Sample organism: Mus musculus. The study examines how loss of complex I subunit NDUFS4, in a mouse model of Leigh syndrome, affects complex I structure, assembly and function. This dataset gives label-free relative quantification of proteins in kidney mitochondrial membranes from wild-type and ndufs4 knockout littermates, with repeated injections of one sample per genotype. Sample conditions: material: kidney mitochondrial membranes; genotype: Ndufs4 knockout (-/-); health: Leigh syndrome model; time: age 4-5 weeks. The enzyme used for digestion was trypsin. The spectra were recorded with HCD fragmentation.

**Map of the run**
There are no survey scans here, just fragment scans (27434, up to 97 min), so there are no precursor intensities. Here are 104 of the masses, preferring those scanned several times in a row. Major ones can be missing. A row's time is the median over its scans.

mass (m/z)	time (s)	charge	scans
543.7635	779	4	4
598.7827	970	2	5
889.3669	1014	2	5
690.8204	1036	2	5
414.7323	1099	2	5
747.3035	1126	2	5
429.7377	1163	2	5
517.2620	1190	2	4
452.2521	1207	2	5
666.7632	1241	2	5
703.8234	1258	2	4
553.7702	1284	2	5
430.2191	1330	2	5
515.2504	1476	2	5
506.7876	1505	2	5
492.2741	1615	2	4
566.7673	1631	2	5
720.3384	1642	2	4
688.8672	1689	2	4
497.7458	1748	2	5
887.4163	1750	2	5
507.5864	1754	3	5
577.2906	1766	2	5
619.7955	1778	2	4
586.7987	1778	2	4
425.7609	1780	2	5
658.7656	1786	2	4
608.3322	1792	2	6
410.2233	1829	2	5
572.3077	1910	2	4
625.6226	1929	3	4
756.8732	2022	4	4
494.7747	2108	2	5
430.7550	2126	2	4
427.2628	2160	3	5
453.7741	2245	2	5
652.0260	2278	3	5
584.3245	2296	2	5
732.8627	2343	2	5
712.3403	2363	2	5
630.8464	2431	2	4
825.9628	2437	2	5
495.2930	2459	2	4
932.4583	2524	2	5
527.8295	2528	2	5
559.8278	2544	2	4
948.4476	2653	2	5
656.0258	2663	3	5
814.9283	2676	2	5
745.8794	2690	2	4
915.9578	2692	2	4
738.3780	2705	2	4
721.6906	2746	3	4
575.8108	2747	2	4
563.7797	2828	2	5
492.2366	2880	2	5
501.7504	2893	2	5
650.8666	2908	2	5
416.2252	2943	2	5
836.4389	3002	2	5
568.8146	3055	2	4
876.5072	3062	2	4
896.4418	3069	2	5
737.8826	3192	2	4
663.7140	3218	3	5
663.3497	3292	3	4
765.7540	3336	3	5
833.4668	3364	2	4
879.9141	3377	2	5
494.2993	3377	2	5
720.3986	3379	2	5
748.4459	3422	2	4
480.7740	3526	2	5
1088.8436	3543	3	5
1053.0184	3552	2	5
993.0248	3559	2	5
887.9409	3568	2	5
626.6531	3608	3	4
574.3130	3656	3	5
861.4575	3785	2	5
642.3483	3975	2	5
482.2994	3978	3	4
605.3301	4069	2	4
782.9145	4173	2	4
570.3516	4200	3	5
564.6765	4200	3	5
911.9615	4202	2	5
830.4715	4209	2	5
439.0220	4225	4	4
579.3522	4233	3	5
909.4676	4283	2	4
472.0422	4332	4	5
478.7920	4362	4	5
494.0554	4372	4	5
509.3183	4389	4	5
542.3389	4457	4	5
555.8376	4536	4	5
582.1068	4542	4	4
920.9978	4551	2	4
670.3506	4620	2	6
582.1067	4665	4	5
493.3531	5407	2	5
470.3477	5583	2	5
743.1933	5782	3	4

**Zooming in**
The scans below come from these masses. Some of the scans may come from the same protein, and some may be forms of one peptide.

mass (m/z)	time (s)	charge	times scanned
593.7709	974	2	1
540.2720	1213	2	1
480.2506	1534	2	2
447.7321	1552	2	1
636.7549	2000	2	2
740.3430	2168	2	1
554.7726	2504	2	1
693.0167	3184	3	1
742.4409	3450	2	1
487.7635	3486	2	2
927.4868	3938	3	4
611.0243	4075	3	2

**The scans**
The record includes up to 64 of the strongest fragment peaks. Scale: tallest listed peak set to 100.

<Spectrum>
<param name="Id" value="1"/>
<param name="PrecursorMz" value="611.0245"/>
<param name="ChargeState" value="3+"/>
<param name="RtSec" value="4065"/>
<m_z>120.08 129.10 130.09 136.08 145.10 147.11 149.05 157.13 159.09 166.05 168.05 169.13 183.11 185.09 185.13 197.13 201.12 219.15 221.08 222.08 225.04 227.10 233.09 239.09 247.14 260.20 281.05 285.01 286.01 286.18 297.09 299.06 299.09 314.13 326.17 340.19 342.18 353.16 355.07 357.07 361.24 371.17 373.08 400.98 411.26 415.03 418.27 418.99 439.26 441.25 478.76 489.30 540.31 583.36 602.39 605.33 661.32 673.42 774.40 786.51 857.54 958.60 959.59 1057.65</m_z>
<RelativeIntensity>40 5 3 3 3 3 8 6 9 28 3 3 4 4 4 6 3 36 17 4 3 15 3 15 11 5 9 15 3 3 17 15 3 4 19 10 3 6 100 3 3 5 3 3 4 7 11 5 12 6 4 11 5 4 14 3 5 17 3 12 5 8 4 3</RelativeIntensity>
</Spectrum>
Best hit: FVTSPEIVTALAIAGTLK
Estimated confidence: confident, 99%
Source protein: Aconitate hydratase, mitochondrial (Aco2, Q99KI0)
Annotation:
* 120.08 = imm(F)
* 129.10 = y1-H2O
* 130.09 = y1-NH3
* 147.11 = y1
* 201.12 = y4-NH3++
* 219.15 = a2
* 247.14 = b2
* 260.20 = y2
* 286.18 = TAL internal
* 314.13 = SPE internal
* 340.19 = PEI internal
* 361.24 = y3
* 418.27 = y4
* 439.26 = PEIV internal
* 489.30 = y5
* 602.39 = y6
* 661.32 = b6
* 673.42 = y7
* 774.40 = b7
* 786.51 = y8
* 857.54 = y9
* 958.60 = y10
* 1057.65 = y11

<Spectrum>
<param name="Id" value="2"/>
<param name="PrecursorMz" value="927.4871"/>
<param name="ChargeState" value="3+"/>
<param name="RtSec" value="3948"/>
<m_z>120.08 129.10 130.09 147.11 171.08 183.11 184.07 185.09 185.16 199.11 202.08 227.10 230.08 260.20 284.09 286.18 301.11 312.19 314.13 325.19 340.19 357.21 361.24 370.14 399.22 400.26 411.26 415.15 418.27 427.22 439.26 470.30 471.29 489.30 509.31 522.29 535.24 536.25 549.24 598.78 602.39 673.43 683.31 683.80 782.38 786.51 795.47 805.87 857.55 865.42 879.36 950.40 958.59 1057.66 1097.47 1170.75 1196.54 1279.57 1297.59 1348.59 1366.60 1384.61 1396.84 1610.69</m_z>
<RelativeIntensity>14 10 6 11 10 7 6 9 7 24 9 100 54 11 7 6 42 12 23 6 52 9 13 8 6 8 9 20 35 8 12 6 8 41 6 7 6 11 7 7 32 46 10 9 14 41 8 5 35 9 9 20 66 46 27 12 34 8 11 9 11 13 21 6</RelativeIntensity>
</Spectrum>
Against scan 1, the neutral mass is about 949.39 Da heavier. Shared peaks include scan 1's y4, y5, y6, y7, y8, y9, y10 and y11. Shifted by that mass: that scan's b2 to 1196.54 (b11 here).
Best hit: NDANPETHAFVTSPEIVTALAIAGTLK
Estimated confidence: confident, 99%
Source protein: Aconitate hydratase, mitochondrial (Aco2, Q99KI0)
Annotation:
* 120.08 = imm(F)
* 129.10 = y1-H2O
* 130.09 = y1-NH3
* 147.11 = y1
* 185.09 = SP internal
* 199.11 = PE-CO internal
* 202.08 = a2
* 227.10 = PE internal
* 230.08 = b2
* 260.20 = y2
* 284.09 = b3-NH3
* 286.18 = TAL internal
* 301.11 = b3
* 314.13 = SPE internal
* 340.19 = PEI internal
* 357.21 = TALA internal
* 361.24 = y3
* 400.26 = y4-H2O
* 418.27 = y4
* 427.22 = SPEI internal
* 439.26 = PEIV internal
* 471.29 = y5-H2O
* 489.30 = y5
* 536.25 = PETHA internal
* 549.24 = b10++
* 598.78 = b11++
* 602.39 = y6
* 673.43 = y7
* 683.31 = PETHAF internal
* 683.80 = b13-H2O++
* 786.51 = y8
* 805.87 = b15++
* 857.55 = y9
* 879.36 = b8
* 950.40 = b9
* 958.59 = y10
* 1057.66 = y11
* 1097.47 = b10
* 1170.75 = y12
* 1196.54 = b11
* 1279.57 = b12-H2O
* 1297.59 = b12
* 1366.60 = b13-H2O
* 1384.61 = b13
* 1396.84 = y14

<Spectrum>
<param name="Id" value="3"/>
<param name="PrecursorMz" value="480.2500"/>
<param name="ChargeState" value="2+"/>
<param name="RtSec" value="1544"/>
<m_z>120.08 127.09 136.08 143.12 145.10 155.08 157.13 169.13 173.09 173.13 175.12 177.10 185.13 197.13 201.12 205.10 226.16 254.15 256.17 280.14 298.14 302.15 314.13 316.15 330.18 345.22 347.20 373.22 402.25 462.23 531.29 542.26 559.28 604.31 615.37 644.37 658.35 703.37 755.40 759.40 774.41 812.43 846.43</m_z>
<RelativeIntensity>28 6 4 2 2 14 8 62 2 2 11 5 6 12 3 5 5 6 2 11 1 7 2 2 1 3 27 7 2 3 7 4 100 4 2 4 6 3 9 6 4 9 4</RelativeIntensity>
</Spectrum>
Best hit: FGPVPDTAR
Estimated confidence: confident, 99%
Source protein: Aconitate hydratase, mitochondrial (Aco2, Q99KI0)
Annotation:
* 120.08 = imm(F)
* 127.09 = GP-CO internal
* 145.10 = TA-CO internal
* 155.08 = GP internal
* 169.13 = PV-CO internal
* 173.09 = TA internal
* 175.12 = y1
* 177.10 = a2
* 197.13 = PV internal
* 205.10 = b2
* 254.15 = GPV internal
* 280.14 = y5++
* 302.15 = b3
* 314.13 = PDT internal
* 330.18 = y3-NH3
* 347.20 = y3
* 462.23 = y4
* 542.26 = y5-NH3
* 559.28 = y5
* 658.35 = y6
* 755.40 = y7
* 812.43 = y8

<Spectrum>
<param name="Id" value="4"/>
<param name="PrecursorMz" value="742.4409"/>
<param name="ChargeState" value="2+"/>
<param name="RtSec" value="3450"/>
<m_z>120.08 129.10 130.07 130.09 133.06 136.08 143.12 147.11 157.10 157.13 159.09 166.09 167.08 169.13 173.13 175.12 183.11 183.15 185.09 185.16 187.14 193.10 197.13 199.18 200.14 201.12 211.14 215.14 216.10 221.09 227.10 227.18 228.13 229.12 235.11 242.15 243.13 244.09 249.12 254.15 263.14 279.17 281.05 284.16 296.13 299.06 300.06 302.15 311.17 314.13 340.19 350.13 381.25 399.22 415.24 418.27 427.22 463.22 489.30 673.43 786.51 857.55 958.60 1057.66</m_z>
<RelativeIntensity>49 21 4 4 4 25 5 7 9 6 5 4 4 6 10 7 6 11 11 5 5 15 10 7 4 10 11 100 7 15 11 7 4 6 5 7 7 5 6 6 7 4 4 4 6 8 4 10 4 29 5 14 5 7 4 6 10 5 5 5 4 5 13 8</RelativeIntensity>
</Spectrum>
Compared with scan 1, the neutral mass is about 347.18 Da lighter. Recurring here: that scan's y1, y4, y5, y7, y8, y9, y10 and y11. Moved by the same mass: scan 1's b6 to 314.13 (b3 here), b7 to 427.22 (b4 here).
Best hit: SPEIVTALAIAGTLK
Estimated confidence: confident, 99%
Source protein: Aconitate hydratase, mitochondrial (Aco2, Q99KI0)
Annotation:
* 129.10 = y1-H2O
* 130.09 = y1-NH3
* 147.11 = y1
* 157.10 = a2
* 167.08 = b2-H2O
* 185.09 = b2
* 242.15 = IAG internal
* 296.13 = b3-H2O
* 314.13 = b3
* 340.19 = PEI internal
* 399.22 = a4
* 418.27 = y4
* 427.22 = b4
* 489.30 = y5
* 673.43 = y7
* 786.51 = y8
* 857.55 = y9
* 958.60 = y10
* 1057.66 = y11

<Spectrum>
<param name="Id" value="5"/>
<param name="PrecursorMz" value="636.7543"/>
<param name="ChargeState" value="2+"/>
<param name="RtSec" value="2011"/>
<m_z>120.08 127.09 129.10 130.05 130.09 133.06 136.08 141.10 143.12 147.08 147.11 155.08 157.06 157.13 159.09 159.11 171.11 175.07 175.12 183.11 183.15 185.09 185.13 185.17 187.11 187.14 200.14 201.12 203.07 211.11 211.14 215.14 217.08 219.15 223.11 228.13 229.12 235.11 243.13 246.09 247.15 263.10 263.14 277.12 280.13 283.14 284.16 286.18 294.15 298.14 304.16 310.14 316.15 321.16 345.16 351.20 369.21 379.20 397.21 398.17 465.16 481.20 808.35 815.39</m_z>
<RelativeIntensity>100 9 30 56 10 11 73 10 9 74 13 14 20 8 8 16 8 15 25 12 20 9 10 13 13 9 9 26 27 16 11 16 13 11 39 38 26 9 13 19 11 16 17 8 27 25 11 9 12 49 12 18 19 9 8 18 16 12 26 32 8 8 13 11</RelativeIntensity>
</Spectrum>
Best hit: SDFDPGQDTYQ
Estimated confidence: possible, 55%
Source protein: Aconitate hydratase, mitochondrial (Aco2, Q99KI0), if the peptide is right
Annotation:
* 120.08 = imm(F)
* 130.05 = y1-NH3
* 136.08 = imm(Y)
* 147.08 = y1
* 175.07 = a2
* 203.07 = b2
* 283.14 = PGQ internal
* 310.14 = y2
* 398.17 = DPGQ internal
* 465.16 = b4
* 808.35 = y7

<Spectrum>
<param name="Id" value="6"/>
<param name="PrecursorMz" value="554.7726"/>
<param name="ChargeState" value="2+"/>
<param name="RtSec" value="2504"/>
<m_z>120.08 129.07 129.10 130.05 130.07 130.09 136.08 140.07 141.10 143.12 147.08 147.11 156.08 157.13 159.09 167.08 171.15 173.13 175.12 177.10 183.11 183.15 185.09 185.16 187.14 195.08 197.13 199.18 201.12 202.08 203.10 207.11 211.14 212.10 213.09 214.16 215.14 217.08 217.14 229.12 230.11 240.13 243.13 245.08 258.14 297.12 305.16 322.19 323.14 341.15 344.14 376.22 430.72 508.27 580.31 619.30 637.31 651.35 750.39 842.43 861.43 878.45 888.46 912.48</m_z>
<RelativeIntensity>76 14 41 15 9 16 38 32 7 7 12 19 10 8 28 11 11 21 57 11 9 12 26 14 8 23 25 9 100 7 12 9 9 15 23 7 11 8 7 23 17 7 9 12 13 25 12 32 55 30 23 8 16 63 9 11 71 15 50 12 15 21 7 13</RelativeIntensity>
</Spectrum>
Best hit: ETQIEWFR
Estimated confidence: confident, 99%
Source protein: Aconitate hydratase, mitochondrial (Aco2, Q99KI0)
Annotation:
* 120.08 = imm(F)
* 159.09 = imm(W)
* 175.12 = y1
* 203.10 = a2
* 213.09 = b2-H2O
* 305.16 = y2-NH3
* 322.19 = y2
* 341.15 = b3-H2O
* 430.72 = y6-H2O++
* 508.27 = y3
* 619.30 = y4-H2O
* 637.31 = y4
* 750.39 = y5
* 861.43 = y6-NH3
* 878.45 = y6

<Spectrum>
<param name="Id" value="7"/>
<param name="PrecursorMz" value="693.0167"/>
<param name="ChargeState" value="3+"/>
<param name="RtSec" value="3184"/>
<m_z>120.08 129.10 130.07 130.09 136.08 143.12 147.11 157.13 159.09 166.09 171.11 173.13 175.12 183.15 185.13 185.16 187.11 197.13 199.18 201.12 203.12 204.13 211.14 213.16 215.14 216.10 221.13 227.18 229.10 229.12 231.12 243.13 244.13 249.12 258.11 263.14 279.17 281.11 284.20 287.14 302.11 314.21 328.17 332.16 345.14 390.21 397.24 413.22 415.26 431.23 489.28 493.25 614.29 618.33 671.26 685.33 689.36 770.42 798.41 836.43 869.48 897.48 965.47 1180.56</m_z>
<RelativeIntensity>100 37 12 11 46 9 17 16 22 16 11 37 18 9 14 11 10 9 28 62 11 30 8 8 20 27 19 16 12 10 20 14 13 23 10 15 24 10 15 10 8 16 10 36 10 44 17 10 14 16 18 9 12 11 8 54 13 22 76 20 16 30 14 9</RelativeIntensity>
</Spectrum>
Best hit: RQEEAALVSQEFAEVWGK
Estimated confidence: confident, 99%
Source protein: Angiotensin-converting enzyme (Ace, P09470)
Annotation:
* 120.08 = imm(F)
* 129.10 = y1-H2O
* 130.09 = y1-NH3
* 147.11 = y1
* 159.09 = imm(W)
* 187.11 = y2-NH3
* 204.13 = y2
* 284.20 = ALV internal
* 345.14 = SQE internal
* 390.21 = y3
* 489.28 = y4
* 614.29 = b5
* 618.33 = y5
* 685.33 = b6
* 689.36 = y6
* 770.42 = a7
* 798.41 = b7
* 836.43 = y7
* 869.48 = a8
* 897.48 = b8
* 965.47 = y8
* 1180.56 = y10

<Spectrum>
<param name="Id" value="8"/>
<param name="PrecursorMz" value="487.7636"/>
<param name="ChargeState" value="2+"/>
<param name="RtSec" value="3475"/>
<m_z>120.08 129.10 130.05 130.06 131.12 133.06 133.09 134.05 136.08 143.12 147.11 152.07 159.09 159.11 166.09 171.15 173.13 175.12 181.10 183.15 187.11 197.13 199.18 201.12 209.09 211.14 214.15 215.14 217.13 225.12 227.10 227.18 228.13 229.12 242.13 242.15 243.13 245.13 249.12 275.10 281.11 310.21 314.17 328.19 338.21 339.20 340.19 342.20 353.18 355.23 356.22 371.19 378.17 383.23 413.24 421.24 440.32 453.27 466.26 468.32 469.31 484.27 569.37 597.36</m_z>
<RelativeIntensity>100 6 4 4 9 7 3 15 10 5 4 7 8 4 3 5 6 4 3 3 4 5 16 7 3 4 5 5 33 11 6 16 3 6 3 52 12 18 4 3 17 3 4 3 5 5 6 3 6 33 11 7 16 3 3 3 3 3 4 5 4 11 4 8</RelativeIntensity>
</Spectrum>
Best hit: LQLLEPFD
Estimated confidence: confident, 99%
Source protein: Aconitate hydratase, mitochondrial (Aco2, Q99KI0)
Annotation:
* 120.08 = imm(F)
* 134.05 = y1
* 199.18 = LL-CO internal
* 209.09 = EP-H2O internal
* 214.15 = a2
* 215.14 = LE-CO internal
* 217.13 = PF-CO internal
* 225.12 = b2-NH3
* 227.10 = EP internal
* 227.18 = LL internal
* 242.15 = b2
* 243.13 = LE internal
* 245.13 = PF internal
* 281.11 = y2
* 338.21 = b3-NH3
* 340.19 = LEP internal
* 355.23 = b3
* 356.22 = LLE internal
* 378.17 = y3
* 440.32 = a4
* 453.27 = LLEP internal
* 468.32 = b4
* 484.27 = QLLE internal
* 569.37 = a5
* 597.36 = b5

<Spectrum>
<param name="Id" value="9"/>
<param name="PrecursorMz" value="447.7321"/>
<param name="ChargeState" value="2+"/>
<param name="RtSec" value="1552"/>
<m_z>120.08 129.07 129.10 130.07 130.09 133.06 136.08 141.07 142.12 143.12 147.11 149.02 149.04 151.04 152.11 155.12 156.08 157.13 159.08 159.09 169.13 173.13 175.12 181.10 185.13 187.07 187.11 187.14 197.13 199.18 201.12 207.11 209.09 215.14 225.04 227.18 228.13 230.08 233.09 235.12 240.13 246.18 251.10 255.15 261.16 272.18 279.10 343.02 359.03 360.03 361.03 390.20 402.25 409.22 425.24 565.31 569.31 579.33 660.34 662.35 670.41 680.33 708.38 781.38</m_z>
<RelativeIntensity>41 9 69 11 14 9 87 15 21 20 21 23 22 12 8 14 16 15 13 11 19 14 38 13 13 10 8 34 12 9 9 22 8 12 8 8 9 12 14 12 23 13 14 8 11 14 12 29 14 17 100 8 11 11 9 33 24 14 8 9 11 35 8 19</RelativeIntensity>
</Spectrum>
Best hit: no reliable match

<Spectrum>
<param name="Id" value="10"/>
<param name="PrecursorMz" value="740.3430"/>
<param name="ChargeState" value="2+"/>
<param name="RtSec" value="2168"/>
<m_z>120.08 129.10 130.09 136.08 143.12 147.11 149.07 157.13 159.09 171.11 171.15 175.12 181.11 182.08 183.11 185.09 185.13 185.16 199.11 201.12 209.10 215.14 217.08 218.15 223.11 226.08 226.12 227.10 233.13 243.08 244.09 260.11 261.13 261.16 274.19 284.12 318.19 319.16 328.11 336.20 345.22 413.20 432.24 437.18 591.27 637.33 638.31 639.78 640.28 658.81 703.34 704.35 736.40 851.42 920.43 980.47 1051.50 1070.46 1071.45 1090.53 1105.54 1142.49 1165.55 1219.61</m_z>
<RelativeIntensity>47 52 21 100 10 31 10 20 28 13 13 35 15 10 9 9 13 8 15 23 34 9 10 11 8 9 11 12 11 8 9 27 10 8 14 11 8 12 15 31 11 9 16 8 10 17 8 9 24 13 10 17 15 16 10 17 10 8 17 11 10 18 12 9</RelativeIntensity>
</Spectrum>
Best hit: YPEGIDLETDEAK
Estimated confidence: confident, 99%
Source protein: Angiotensin-converting enzyme (Ace, P09470)
Annotation:
* 129.10 = y1-H2O
* 130.09 = y1-NH3
* 136.08 = imm(Y)
* 147.11 = y1
* 201.12 = y2-NH3
* 218.15 = y2
* 233.13 = a2
* 261.13 = b2
* 284.12 = PEG internal
* 658.81 = y12++
* 920.43 = y8
* 1090.53 = y10

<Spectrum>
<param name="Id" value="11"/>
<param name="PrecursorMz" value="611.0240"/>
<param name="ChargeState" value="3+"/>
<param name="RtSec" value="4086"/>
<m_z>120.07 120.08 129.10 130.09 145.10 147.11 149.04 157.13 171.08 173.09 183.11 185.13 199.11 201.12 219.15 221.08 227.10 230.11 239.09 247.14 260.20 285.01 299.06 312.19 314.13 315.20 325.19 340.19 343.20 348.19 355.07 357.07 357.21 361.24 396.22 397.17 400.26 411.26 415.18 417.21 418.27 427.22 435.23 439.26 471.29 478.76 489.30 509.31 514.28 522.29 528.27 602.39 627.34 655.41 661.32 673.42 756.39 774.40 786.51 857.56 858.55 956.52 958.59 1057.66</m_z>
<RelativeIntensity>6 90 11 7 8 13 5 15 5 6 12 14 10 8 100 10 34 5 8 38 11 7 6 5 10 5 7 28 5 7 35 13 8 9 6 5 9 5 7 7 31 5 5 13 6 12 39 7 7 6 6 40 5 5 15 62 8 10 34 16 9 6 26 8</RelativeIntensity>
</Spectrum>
The same precursor as scan 1 and at about the same time. Recurring here: scan 1's y3, y4, y5, y6, y7, y8, y10 and y11.
Best hit: FVTSPEIVTALAIAGTLK
Estimated confidence: confident, 99%
Source protein: Aconitate hydratase, mitochondrial (Aco2, Q99KI0)
Annotation:
* 120.08 = imm(F)
* 129.10 = y1-H2O
* 130.09 = y1-NH3
* 145.10 = TA-CO internal
* 147.11 = y1
* 157.13 = AL-CO internal
* 173.09 = TA internal
* 185.13 = AL internal
* 199.11 = PE-CO internal
* 201.12 = y4-NH3++
* 219.15 = a2
* 227.10 = PE internal
* 230.11 = AGT internal
* 247.14 = b2
* 260.20 = y2
* 314.13 = SPE internal
* 340.19 = PEI internal
* 343.20 = IAGT internal
* 348.19 = b3
* 357.21 = TALA internal
* 361.24 = y3
* 400.26 = y4-H2O
* 415.18 = TSPE internal
* 417.21 = b4-H2O
* 418.27 = y4
* 427.22 = SPEI internal
* 435.23 = b4
* 439.26 = PEIV internal
* 471.29 = y5-H2O
* 489.30 = y5
* 602.39 = y6
* 655.41 = y7-H2O
* 661.32 = b6
* 673.42 = y7
* 756.39 = b7-H2O
* 774.40 = b7
* 786.51 = y8
* 958.59 = y10
* 1057.66 = y11

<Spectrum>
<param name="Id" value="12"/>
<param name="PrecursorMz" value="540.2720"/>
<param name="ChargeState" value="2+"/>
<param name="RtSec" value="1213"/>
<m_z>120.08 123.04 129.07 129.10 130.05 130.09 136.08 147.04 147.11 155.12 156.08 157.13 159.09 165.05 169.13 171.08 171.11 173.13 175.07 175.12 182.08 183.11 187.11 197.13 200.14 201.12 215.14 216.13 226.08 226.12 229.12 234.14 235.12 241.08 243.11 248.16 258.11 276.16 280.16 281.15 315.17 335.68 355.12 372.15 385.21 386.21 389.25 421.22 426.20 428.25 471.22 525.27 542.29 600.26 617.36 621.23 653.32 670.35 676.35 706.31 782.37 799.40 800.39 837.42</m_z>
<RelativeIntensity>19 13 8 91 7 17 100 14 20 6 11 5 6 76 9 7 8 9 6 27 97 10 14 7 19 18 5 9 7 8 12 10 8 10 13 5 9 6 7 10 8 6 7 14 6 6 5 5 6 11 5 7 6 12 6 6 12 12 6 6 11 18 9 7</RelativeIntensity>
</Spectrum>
Best hit: AKDINQEVY
Estimated confidence: confident, 99%
Source protein: Aconitate hydratase, mitochondrial (Aco2, Q99KI0)
Annotation:
* 136.08 = imm(Y)
* 182.08 = y1
* 183.11 = b2-NH3
* 200.14 = b2
* 281.15 = y2
* 315.17 = b3
* 335.68 = b6++
* 372.15 = NQE internal
* 428.25 = b4
* 471.22 = DINQ internal
* 525.27 = b5-NH3
* 542.29 = b5
* 653.32 = b6-NH3
* 670.35 = b6
* 782.37 = b7-NH3
* 799.40 = b7

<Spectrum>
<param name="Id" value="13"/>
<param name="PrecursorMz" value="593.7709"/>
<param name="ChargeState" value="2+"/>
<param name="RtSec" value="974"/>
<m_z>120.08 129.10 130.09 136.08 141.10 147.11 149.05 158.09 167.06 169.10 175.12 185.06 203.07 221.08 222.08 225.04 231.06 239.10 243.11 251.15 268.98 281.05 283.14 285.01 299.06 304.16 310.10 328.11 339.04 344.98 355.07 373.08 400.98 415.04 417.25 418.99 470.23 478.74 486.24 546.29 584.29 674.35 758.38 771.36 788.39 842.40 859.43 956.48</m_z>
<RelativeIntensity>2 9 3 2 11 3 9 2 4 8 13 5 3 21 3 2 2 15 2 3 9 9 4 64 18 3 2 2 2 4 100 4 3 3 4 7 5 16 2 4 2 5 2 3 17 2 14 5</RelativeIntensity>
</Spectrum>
Best hit: DDPANQEIER
Estimated confidence: confident, 99%
Source protein: Aconitate hydratase, mitochondrial (Aco2, Q99KI0)
Annotation:
* 158.09 = y1-NH3
* 175.12 = y1
* 203.07 = a2
* 231.06 = b2
* 283.14 = PAN internal
* 304.16 = y2
* 310.10 = b3-H2O
* 328.11 = b3
* 417.25 = y3
* 470.23 = y8-NH3++
* 478.74 = y8++
* 546.29 = y4
* 674.35 = y5
* 771.36 = y6-NH3
* 788.39 = y6
* 842.40 = y7-NH3
* 859.43 = y7
* 956.48 = y8

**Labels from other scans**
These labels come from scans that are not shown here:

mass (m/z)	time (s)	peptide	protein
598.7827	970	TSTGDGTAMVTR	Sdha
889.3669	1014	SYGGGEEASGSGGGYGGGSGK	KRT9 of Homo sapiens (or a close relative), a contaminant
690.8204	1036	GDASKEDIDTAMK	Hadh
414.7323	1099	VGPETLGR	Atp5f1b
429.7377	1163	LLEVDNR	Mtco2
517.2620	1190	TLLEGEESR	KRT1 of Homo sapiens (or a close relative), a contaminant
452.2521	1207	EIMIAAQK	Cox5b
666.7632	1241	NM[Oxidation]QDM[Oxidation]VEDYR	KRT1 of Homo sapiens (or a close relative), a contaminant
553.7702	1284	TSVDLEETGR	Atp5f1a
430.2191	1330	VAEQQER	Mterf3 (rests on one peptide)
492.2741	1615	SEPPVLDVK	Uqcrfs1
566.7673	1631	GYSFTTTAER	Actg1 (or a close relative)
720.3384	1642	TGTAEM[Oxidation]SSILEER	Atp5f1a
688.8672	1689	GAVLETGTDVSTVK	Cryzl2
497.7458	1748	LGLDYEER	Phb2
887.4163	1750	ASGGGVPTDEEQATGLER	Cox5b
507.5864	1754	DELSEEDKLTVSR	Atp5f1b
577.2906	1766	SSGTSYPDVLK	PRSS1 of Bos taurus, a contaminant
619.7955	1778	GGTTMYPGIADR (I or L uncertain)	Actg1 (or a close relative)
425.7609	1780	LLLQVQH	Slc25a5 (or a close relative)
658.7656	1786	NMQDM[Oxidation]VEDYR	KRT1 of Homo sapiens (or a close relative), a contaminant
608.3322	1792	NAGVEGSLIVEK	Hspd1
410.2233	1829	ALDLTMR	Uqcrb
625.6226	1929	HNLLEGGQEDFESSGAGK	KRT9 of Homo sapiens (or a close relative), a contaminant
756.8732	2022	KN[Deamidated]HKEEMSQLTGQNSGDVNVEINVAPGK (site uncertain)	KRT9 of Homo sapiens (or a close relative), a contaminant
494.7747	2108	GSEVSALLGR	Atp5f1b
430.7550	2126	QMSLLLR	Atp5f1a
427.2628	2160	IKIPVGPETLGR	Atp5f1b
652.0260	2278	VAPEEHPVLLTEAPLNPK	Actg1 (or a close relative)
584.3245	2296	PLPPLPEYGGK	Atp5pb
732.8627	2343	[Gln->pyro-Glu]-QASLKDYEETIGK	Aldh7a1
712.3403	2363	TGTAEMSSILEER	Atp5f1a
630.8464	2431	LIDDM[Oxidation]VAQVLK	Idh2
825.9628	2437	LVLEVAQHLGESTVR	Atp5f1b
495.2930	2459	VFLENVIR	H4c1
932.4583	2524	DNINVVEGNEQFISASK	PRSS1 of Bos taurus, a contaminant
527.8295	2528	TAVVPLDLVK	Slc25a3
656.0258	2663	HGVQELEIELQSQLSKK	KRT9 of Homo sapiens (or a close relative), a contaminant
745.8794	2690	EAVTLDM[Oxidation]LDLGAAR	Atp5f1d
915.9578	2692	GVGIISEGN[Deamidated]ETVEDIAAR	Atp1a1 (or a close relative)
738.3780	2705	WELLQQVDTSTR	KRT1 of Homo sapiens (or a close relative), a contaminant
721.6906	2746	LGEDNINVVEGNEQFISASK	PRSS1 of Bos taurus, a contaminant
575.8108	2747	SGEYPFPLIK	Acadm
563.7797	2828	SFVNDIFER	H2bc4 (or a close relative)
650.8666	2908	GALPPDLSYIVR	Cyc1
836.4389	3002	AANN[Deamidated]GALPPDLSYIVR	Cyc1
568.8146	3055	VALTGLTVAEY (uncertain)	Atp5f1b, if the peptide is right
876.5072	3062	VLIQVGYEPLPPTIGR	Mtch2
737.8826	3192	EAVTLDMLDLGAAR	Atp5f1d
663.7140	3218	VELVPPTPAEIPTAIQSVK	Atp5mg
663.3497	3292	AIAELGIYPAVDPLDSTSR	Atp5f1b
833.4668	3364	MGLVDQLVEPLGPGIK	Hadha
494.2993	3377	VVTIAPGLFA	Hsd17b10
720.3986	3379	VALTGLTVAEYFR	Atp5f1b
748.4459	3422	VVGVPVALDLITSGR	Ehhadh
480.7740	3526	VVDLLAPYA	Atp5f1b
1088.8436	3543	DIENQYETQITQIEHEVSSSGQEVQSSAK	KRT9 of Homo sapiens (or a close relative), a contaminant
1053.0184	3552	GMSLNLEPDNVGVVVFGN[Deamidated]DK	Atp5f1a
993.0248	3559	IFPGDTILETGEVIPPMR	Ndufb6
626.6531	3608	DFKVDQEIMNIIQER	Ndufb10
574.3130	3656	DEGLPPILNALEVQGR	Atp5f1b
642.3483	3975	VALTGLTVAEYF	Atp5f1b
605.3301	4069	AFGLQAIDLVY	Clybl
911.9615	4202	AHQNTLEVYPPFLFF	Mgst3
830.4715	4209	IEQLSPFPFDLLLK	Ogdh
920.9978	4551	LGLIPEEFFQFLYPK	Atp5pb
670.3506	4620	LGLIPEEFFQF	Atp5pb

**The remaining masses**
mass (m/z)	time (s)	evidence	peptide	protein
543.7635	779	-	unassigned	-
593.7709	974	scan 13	DDPANQEIER	Aco2
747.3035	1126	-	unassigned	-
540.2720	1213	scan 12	AKDINQEVY	Aco2
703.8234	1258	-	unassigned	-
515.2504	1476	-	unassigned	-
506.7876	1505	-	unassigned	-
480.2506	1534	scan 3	FGPVPDTAR	Aco2
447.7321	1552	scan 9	unassigned	-
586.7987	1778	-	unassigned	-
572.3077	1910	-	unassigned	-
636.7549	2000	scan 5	SDFDPGQDTYQ (uncertain)	Aco2, if the peptide is right
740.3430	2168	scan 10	YPEGIDLETDEAK	Ace
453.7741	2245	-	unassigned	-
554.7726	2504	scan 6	ETQIEWFR	Aco2
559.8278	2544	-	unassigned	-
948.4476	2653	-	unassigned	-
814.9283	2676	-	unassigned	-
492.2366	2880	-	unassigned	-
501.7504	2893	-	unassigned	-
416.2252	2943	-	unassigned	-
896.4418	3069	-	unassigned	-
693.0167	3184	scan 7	RQEEAALVSQEFAEVWGK	Ace
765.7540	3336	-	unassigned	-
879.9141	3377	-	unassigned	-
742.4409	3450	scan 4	SPEIVTALAIAGTLK	Aco2
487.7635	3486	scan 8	LQLLEPFD	Aco2
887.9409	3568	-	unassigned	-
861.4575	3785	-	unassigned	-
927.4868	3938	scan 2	NDANPETHAFVTSPEIVTALAIAGTLK	Aco2
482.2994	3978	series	likely a PEG-type polymer or detergent, in a series 44.026 Da apart in neutral mass	-
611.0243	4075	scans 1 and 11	FVTSPEIVTALAIAGTLK	Aco2
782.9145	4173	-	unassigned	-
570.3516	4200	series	likely a PEG-type polymer or detergent, in a series 44.026 Da apart in neutral mass	-
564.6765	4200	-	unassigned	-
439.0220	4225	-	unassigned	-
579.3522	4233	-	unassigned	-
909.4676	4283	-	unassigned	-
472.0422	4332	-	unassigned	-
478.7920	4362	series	likely a PEG-type polymer or detergent, in a series 44.026 Da apart in neutral mass	-
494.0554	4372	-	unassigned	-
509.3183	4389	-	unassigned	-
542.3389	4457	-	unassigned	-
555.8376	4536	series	likely a PEG-type polymer or detergent, in a series 44.026 Da apart in neutral mass	-
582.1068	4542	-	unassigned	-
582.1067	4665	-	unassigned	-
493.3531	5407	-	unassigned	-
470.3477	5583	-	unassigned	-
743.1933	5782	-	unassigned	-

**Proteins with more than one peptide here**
- Scans 1, 2, 3, 4, 6, 8, 11, 12 and 13: 8 peptides of Aconitate hydratase, mitochondrial (Aco2, Q99KI0). These scans cover residues 75-84, 143-151, 480-506, 565-572, 640-648 and 760-767 of its 780 residues. Scan 5 may belong here too.
- Scans 7 and 10: 2 peptides of Angiotensin-converting enzyme (Ace, P09470). These scans cover residues 87-104 and 641-653 of its 1312 residues.